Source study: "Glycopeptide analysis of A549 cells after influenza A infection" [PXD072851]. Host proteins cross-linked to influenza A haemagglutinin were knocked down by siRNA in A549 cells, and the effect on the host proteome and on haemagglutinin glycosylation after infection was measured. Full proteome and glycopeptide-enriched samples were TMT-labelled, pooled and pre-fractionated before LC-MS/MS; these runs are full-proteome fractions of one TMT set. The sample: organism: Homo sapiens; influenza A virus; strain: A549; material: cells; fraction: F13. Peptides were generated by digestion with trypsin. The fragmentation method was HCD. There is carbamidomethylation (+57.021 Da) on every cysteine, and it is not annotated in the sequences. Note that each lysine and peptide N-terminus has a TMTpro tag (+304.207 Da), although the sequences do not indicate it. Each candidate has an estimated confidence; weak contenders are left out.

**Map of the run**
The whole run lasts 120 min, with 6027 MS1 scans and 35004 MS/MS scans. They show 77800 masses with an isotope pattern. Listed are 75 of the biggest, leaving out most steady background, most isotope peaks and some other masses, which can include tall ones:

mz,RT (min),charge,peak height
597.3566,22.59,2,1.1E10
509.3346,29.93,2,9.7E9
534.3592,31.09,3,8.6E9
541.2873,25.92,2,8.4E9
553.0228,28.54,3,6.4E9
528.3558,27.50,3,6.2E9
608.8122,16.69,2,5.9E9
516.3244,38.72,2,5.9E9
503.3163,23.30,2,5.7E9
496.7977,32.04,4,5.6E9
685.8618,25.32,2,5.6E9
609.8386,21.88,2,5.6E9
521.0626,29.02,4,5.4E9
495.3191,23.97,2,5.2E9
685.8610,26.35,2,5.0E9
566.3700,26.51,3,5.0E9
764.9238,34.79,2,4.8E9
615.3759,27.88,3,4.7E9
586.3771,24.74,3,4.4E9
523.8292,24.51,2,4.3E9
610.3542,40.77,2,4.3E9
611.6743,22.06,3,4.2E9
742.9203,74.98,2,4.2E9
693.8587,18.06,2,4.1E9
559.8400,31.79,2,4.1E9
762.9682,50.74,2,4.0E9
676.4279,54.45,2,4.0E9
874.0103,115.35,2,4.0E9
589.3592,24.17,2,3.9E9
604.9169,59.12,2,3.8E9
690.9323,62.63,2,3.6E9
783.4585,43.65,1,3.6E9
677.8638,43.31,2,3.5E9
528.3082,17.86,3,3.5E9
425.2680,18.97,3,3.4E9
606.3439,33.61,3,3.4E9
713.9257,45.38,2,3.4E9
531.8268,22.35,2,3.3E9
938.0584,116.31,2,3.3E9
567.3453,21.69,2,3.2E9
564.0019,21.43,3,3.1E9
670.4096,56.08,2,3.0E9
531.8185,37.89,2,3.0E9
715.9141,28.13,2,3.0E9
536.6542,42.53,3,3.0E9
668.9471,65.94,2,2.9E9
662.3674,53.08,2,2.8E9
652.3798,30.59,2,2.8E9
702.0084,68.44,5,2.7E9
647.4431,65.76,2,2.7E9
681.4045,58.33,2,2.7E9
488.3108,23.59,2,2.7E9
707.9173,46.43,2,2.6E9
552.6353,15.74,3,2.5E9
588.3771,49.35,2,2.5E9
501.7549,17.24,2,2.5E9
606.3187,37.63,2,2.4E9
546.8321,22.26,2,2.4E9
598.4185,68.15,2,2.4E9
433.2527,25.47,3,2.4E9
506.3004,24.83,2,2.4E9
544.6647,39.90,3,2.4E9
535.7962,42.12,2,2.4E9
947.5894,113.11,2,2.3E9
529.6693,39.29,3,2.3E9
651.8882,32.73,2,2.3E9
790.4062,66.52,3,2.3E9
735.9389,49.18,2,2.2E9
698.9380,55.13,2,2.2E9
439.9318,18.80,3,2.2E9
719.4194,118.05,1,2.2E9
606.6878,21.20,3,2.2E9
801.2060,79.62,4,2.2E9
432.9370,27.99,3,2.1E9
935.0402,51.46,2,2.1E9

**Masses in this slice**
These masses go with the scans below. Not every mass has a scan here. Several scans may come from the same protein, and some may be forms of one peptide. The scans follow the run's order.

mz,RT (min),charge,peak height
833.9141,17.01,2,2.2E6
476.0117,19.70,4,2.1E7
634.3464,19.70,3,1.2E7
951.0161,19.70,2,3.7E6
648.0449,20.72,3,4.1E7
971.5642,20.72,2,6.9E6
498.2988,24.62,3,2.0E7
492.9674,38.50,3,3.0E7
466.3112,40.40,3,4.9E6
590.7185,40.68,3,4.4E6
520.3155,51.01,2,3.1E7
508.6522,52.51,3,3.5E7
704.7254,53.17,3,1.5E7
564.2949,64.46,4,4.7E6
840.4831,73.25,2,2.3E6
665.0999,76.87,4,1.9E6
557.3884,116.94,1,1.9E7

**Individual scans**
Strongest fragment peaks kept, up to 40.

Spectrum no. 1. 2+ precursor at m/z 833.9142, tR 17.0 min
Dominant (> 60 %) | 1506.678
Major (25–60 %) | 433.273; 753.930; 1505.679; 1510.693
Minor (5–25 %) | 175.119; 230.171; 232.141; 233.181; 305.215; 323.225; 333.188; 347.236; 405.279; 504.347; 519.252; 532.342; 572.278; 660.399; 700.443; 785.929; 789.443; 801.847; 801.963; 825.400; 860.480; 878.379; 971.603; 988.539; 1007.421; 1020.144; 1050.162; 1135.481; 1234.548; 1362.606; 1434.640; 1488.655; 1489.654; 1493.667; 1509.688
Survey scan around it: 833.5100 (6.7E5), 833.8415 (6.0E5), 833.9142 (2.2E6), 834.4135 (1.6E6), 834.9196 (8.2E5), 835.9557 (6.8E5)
Peak labels: y1 = 175.119; y3 = 333.188; y5 = 519.252; y8 = 878.379; y9 = 1007.421; y10 = 1135.481; y11 = 1234.548; b1 = 433.273; b2 = 532.342; b3 = 660.399; b4 = 789.443; b5 = 860.480; b6 = 988.539; a1 = 405.279; a2 = 504.347; prec-NH3 2+ = 825.400; intact tag = 305.215
What it could be:
1. QVQEAQCGEGTR: secure
Source protein: Thrombospondin type-1 domain-containing protein 7A (THSD7A, Q9UPZ6)

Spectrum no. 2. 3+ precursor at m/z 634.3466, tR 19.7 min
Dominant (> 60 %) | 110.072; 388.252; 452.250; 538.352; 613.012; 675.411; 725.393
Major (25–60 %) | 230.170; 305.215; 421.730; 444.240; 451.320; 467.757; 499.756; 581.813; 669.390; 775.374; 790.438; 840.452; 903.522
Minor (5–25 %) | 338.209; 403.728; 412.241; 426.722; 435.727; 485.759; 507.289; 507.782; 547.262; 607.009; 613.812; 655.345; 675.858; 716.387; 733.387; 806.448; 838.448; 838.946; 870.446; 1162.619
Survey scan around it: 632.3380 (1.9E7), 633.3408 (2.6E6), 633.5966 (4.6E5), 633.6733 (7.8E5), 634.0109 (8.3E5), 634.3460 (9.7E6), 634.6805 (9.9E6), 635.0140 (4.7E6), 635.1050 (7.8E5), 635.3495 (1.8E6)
Peak labels: y1 = 451.320; y2 = 538.352; y3 = 675.411; y3 2+ = 338.209; y4 = 790.438; y5 = 903.522; y10 2+ = 725.393; b1 = 452.250; b4 = 733.387; b5 = 870.446; b5 2+ = 435.727; b6 2+ = 499.756; b8 2+ = 613.812; y6-H2O 2+ = 507.289; y6-NH3 2+ = 507.782; y10-H2O 2+ = 716.387; b4-CH4SO = 669.390; b5-CH4SO = 806.448; b5-H2O 2+ = 426.722; b8-CH4SO = 1162.619; prec-CH4SO 3+ = 613.012; internal PPSHQ = 547.262; immonium H = 110.072; intact tag = 305.215
What it could be:
1. M[Oxidation]PPSHQLDHSK: secure
Source protein: Rho GTPase-activating protein 1 (ARHGAP1, Q07960)

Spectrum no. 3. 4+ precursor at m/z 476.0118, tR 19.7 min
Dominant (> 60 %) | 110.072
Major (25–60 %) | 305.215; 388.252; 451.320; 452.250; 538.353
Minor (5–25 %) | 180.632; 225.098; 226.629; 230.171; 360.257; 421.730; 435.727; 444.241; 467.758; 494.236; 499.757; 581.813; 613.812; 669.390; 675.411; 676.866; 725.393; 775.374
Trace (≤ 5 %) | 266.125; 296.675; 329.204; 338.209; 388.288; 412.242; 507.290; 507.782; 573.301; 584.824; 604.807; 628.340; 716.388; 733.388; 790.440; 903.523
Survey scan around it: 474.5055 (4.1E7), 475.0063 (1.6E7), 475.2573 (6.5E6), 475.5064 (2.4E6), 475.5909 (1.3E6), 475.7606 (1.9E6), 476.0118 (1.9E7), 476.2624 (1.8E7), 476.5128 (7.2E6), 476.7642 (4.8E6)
Same neutral mass as scan 2, at another charge and at about the same time. Recurring here: scan 2's b8 2+, y1, y2, y3, y3 2+, y4, y5 and y10 2+.
Peak labels: y1 = 451.320; y2 = 538.353; y3 = 675.411; y3 2+ = 338.209; y4 = 790.440; y5 = 903.523; y7 2+ = 584.824; y8 2+ = 628.340; y9 2+ = 676.866; y10 2+ = 725.393; b1 = 452.250; b4 = 733.388; b5 2+ = 435.727; b6 2+ = 499.757; b8 2+ = 613.812; y3-H2O 2+ = 329.204; y6-H2O 2+ = 507.290; y6-NH3 2+ = 507.782; y10-H2O 2+ = 716.388; b4-CH4SO = 669.390; b8-H2O 2+ = 604.807; internal SH = 225.098; internal HQ = 266.125; internal HQLD = 494.236; immonium H = 110.072; intact tag = 305.215
What it could be:
1. M[Oxidation]PPSHQLDHSK: secure
Source protein: Rho GTPase-activating protein 1 (ARHGAP1, Q07960)

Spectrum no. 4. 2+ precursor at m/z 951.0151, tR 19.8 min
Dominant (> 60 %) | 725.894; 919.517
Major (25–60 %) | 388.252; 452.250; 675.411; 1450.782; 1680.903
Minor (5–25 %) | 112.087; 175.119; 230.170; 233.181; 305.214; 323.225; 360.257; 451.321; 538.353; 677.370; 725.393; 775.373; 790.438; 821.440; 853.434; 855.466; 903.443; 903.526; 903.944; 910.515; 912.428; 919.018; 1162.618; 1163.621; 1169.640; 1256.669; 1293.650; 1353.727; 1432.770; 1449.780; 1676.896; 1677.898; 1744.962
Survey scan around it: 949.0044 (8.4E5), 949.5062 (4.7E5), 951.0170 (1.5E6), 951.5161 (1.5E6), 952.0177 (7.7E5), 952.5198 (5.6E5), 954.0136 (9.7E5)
Same neutral mass as scan 2, at another charge and at about the same time. The peaks in common include scan 2's b1, y1, y2, y3, y4, y5 and y10 2+.
Peak labels: y1 = 451.321; y2 = 538.353; y3 = 675.411; y4 = 790.438; y5 = 903.526; y10 = 1449.780; y10 2+ = 725.393; b1 = 452.250; b8-CH4SO = 1162.618; prec-CH4SO 2+ = 919.018; intact tag = 305.214
What it could be:
1. M[Oxidation]PPSHQLDHSK: secure
Source protein: Rho GTPase-activating protein 1 (ARHGAP1, Q07960)

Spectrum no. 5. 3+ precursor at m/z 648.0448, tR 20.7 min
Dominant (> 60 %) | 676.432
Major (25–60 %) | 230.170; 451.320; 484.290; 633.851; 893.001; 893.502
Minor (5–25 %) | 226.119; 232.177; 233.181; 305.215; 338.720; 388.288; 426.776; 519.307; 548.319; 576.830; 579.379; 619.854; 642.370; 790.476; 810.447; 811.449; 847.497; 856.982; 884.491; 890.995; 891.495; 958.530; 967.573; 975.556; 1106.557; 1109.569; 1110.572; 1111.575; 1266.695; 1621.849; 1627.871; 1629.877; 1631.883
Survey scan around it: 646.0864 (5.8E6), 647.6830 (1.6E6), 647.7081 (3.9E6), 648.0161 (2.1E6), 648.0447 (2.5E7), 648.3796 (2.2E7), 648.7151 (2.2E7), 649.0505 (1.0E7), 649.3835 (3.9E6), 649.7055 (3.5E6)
Peak labels: y1 = 451.320; y2 = 579.379; y3 = 676.432; y3 2+ = 338.720; y4 = 790.476; y5 = 847.497; y6 = 975.556; b2 2+ = 426.776; b3 = 967.573; b3 2+ = 484.290; b4 2+ = 548.319; b5 2+ = 576.830; b6 = 1266.695; b6 2+ = 633.851; y6-NH3 = 958.530; prec-NH3 3+ = 642.370; internal PQ = 226.119; intact tag = 305.215
What it could be:
1. KDDQGNPQK: secure
Source protein: Nucleolar protein 8 (NOL8, Q76FK4)

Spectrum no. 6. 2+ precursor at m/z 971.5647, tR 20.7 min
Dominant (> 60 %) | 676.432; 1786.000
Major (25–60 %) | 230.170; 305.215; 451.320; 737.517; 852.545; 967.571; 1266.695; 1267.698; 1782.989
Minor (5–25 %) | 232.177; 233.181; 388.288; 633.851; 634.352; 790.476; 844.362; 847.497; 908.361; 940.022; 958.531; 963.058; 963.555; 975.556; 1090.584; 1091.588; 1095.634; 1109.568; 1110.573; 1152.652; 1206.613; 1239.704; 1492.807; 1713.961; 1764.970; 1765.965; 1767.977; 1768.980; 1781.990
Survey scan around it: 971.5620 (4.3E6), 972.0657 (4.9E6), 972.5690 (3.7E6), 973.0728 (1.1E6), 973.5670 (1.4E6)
The same neutral mass as scan 5, at another charge and at about the same time. Shared peaks include scan 5's b3, b6, b6 2+, y1, y3, y4, y5 and y6.
Peak labels: y1 = 451.320; y3 = 676.432; y4 = 790.476; y5 = 847.497; y6 = 975.556; y7 = 1090.584; b1 = 737.517; b2 = 852.545; b3 = 967.571; b4 = 1095.634; b5 = 1152.652; b6 = 1266.695; b6 2+ = 633.851; y6-NH3 = 958.531; prec-NH3 2+ = 963.058; intact tag = 305.215; b6 2+ M+1 = 634.352; prec-NH3 2+ M+1 = 963.555; y7 M+1 = 1091.588; b6 M+1 = 1267.698
What it could be:
1. KDDQGNPQK: secure
Source protein: Nucleolar protein 8 (NOL8, Q76FK4)

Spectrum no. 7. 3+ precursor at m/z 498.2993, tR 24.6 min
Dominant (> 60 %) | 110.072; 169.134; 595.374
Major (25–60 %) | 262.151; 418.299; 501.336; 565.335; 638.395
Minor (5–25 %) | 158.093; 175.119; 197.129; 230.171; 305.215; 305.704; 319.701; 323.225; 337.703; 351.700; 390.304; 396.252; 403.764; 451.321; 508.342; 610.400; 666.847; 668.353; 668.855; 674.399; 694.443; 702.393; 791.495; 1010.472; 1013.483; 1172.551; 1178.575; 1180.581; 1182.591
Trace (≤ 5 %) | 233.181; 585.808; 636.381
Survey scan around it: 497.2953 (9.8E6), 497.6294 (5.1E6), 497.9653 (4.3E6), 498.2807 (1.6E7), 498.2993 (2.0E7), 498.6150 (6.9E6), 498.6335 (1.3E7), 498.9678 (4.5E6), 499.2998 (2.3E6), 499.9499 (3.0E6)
Peak labels: y1 = 451.321; y2 = 508.342; y3 = 595.374; y4 = 694.443; y5 = 791.495; y5 2+ = 396.252; b1 = 418.299; b2 = 565.335; b3 = 702.393; b3 2+ = 351.700; b2-CH4SO = 501.336; b3-CH4SO = 638.395; a1 = 390.304; a3 = 674.399; internal PV-CO = 169.134; internal PV = 197.129; immonium H = 110.072; intact tag = 305.215
What it could be:
1. IM[Oxidation]HPVSGK: secure
Source protein: ADP-ribose pyrophosphatase, mitochondrial (NUDT9, Q9BW91)

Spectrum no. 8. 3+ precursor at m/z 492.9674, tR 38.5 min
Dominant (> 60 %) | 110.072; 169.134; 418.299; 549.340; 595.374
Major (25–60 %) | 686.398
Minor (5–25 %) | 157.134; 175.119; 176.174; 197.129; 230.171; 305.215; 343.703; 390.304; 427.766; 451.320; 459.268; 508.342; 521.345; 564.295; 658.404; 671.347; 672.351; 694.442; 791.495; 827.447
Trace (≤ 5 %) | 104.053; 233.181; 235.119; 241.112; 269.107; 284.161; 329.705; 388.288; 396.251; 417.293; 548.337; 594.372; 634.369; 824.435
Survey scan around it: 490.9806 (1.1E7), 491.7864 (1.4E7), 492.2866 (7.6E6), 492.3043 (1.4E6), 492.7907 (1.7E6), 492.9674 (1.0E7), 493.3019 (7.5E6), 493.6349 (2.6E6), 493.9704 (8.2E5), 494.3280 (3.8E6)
Relative to scan 7, the neutral mass is about 16.00 Da lighter. The peaks in common include that scan's b1, y1, y2, y3, y4, y5 and y5 2+. Moved by the same mass, divided by the ion's charge: that scan's b2 to 549.340, b3 to 686.398, b3 2+ to 343.703.
Peak labels: y1 = 451.320; y2 = 508.342; y3 = 595.374; y4 = 694.442; y5 = 791.495; y5 2+ = 396.251; b1 = 418.299; b2 = 549.340; b3 = 686.398; b3 2+ = 343.703; a1 = 390.304; a2 = 521.345; a3 = 658.404; internal PV-CO = 169.134; internal PV = 197.129; internal HP = 235.119; internal MH-CO = 241.112; internal MH = 269.107; internal PVS = 284.161; immonium M = 104.053; immonium H = 110.072; intact tag = 305.215
What it could be:
1. IMHPVSGK: secure
Source protein: ADP-ribose pyrophosphatase, mitochondrial (NUDT9, Q9BW91)

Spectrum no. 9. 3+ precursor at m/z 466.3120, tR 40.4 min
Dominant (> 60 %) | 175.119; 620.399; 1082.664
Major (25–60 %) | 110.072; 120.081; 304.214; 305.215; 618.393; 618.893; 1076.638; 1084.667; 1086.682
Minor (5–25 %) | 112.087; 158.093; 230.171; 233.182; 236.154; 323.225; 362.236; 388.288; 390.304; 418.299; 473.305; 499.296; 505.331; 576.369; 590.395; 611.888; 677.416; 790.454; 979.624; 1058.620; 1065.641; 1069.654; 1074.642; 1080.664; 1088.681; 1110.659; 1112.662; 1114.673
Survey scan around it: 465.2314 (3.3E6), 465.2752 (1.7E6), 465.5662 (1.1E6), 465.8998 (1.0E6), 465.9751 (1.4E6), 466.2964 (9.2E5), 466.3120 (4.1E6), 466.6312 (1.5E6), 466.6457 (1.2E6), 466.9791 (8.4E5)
Peak labels: y1 = 175.119; y2 2+ = 304.214; y6 = 979.624; b1 = 418.299; b2 = 505.331; b3 = 576.369; b4 = 677.416; y1-NH3 = 158.093; y2-NH3 = 590.395; a1 = 390.304; immonium R-NH3 = 112.087; intact tag = 305.215
What it could be:
1. ISATLKR: secure
Source protein: ADP-ribose pyrophosphatase, mitochondrial (NUDT9, Q9BW91)

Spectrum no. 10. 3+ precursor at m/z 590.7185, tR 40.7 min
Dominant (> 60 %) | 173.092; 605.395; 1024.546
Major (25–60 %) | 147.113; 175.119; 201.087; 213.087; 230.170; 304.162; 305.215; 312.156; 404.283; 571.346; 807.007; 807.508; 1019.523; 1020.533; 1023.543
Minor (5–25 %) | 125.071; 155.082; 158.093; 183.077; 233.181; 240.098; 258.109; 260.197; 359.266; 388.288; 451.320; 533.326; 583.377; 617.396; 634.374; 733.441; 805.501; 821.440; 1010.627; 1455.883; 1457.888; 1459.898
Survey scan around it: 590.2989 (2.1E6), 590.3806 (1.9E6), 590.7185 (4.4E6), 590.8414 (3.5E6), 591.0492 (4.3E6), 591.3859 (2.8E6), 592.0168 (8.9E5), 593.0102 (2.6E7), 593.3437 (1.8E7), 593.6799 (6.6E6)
Peak labels: y1 = 451.320; y3 = 605.395; b1 = 404.283; b2 = 533.326; b3 = 634.374; b4 = 733.441; b5 2+ = 583.377; intact tag = 305.215
What it could be:
1. VETVKPGK: secure
Source protein: Nucleolar protein 8 (NOL8, Q76FK4)

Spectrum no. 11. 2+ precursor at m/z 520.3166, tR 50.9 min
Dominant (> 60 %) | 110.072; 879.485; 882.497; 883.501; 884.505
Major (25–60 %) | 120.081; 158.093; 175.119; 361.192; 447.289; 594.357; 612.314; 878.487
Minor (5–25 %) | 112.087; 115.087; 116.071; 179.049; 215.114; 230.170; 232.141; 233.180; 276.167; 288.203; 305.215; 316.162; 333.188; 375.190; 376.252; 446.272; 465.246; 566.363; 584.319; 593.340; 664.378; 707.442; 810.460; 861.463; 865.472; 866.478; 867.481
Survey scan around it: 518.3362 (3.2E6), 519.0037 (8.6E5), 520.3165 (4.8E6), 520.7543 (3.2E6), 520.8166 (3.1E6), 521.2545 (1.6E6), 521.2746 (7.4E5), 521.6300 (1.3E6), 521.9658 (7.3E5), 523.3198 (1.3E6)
Peak labels: y1 = 175.119; y2 = 232.141; y3 = 333.188; y4 = 446.272; y5 = 593.340; y6 = 664.378; b1 = 376.252; b2 = 447.289; b3 = 594.357; b4 = 707.442; y1-NH3 = 158.093; y2-NH3 = 215.114; y3-NH3 = 316.162; a3 = 566.363; immonium R-NH3 = 112.087; immonium F = 120.081; intact tag = 305.215
What it could be:
1. AAFLTGR: secure
Source protein: Arylsulfatase H (ARSH, Q5FYA8) (or a close relative)

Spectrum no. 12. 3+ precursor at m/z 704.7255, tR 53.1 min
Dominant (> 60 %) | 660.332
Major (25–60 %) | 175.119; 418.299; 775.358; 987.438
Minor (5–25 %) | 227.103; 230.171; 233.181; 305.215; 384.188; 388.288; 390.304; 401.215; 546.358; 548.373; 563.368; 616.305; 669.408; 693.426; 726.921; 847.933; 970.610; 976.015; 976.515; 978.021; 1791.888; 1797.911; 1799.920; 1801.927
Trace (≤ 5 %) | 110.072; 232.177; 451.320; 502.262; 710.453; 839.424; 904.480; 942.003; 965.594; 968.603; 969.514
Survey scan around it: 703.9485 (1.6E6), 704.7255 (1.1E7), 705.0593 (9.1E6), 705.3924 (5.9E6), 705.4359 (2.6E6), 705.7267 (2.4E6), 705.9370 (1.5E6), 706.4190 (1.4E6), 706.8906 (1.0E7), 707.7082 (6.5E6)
Peak labels: y1 = 175.119; y3 = 401.215; y4 = 502.262; y6 = 660.332; y7 = 775.358; y9 = 987.438; y12 2+ = 847.933; b1 = 418.299; b2 = 546.358; b3 = 693.426; b4 2+ = 563.368; b6 2+ = 669.408; b7 2+ = 726.921; y3-NH3 = 384.188; y12-NH3 2+ = 839.424; a1 = 390.304; internal PE = 227.103; intact tag = 305.215
What it could be:
1. IQFKPDDGTTPER: secure
Source protein: Far upstream element-binding protein 1 (FUBP1, Q96AE4)

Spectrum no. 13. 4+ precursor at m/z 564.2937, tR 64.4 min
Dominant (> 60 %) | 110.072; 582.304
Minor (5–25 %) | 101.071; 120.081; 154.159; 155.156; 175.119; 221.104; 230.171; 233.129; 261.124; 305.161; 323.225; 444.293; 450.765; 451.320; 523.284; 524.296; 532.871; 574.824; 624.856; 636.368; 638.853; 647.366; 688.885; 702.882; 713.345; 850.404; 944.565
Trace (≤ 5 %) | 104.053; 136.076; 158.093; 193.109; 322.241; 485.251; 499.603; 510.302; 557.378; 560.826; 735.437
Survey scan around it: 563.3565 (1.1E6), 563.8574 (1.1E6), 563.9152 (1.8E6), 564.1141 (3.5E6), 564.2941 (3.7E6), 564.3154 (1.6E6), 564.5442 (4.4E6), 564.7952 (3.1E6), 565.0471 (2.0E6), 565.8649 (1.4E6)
Peak labels: y1 = 175.119; y3 = 485.251; y4 = 582.304; y5 = 713.345; y6 = 850.404; b5 2+ = 450.765; b6 2+ = 524.296; b7 2+ = 574.824; b8 2+ = 638.853; b9 2+ = 702.882; y1-NH3 = 158.093; y2-NH3 = 305.161; internal PY-CO = 233.129; internal PY = 261.124; immonium Q = 101.071; immonium M = 104.053; immonium H = 110.072; immonium F = 120.081; immonium Y = 136.076
What it could be:
1. DRPINFTQQHMPYFR: secure
Source protein: Sentrin-specific protease 1 (SENP1, Q9P0U3)

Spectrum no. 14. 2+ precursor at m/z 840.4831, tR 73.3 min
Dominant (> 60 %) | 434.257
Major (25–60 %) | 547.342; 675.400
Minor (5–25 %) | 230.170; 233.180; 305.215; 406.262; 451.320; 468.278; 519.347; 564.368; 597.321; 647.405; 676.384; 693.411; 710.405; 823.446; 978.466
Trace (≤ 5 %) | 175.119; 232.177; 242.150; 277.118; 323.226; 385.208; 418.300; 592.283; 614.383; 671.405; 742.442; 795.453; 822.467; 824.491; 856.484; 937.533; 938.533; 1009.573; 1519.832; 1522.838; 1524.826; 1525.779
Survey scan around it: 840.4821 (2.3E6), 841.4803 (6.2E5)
Peak labels: y1 = 451.320; y2 = 614.383; y3 = 671.405; y4 = 742.442; y5 = 856.484; b1 = 468.278; b2 = 597.321; b3 = 710.405; b5 = 937.533; intact tag = 305.215; b5 M+1 = 938.533
What it could be:
1. YELLNAGYK isolated at M+1: probable
Source protein: DNA-directed RNA polymerase III subunit RPC1 (POLR3A, O14802)

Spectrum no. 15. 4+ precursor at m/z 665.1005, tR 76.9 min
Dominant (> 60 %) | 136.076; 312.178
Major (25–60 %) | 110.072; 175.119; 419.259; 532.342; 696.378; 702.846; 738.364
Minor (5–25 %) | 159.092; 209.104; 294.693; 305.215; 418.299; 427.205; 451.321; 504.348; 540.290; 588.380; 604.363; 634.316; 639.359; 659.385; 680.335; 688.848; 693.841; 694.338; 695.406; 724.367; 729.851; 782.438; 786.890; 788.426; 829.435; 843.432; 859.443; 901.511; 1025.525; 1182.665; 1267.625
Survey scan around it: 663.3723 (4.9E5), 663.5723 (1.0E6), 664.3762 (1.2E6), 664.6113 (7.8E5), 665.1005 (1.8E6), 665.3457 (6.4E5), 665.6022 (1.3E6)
Peak labels: y1 = 175.119; y2 = 312.178; y3 = 427.205; y4 = 540.290; y5 = 639.359; y6 = 696.378; y7 = 859.443; y10 = 1182.665; b1 = 419.259; b2 = 532.342; b3 = 695.406; b4 = 782.438; b6 = 1025.525; b8 = 1267.625; b9 2+ = 702.846; b10 2+ = 738.364; b11 2+ = 786.890; b12 2+ = 843.432; b9-H2O 2+ = 693.841; b9-NH3 2+ = 694.338; b10-NH3 2+ = 729.851; a2 = 504.348; internal HA = 209.104; immonium H = 110.072; immonium Y = 136.076; intact tag = 305.215
What it could be:
1. NLYSQDNQHAPLLYGVLDHR: secure
Source protein: DNA-directed RNA polymerase III subunit RPC1 (POLR3A, O14802)

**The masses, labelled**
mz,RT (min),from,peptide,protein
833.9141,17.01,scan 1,QVQEAQCGEGTR,THSD7A
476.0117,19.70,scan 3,M[Oxidation]PPSHQLDHSK,ARHGAP1
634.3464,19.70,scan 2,M[Oxidation]PPSHQLDHSK,ARHGAP1
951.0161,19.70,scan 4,M[Oxidation]PPSHQLDHSK,ARHGAP1
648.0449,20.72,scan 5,KDDQGNPQK,NOL8
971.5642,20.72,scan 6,KDDQGNPQK,NOL8
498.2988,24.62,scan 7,IM[Oxidation]HPVSGK,NUDT9
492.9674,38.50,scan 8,IMHPVSGK,NUDT9
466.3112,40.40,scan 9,ISATLKR,NUDT9
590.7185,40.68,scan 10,VETVKPGK,NOL8
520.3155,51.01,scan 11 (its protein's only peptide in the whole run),AAFLTGR,ARSH (or a close relative) (rests on one peptide)
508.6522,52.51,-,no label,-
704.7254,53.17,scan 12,IQFKPDDGTTPER,FUBP1
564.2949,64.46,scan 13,DRPINFTQQHMPYFR,SENP1
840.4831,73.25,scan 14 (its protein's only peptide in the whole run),YELLNAGYK isolated at M+1,POLR3A (rests on one peptide)
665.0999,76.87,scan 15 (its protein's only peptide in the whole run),NLYSQDNQHAPLLYGVLDHR,POLR3A (rests on one peptide)
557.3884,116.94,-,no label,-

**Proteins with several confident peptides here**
- Scans 5, 6 and 10: 2 peptides of Nucleolar protein 8 (NOL8, Q76FK4). These scans cover residues 43-51 and 1063-1070 of its 1167 residues.
- Scans 7, 8 and 9: 2 peptides of ADP-ribose pyrophosphatase, mitochondrial (NUDT9, Q9BW91). These scans cover residues 187-194 and 223-229 of its 350 residues.
- Scans 14 and 15: 2 peptides of DNA-directed RNA polymerase III subunit RPC1 (POLR3A, O14802). These scans cover residues 40-59 and 714-722 of its 1390 residues.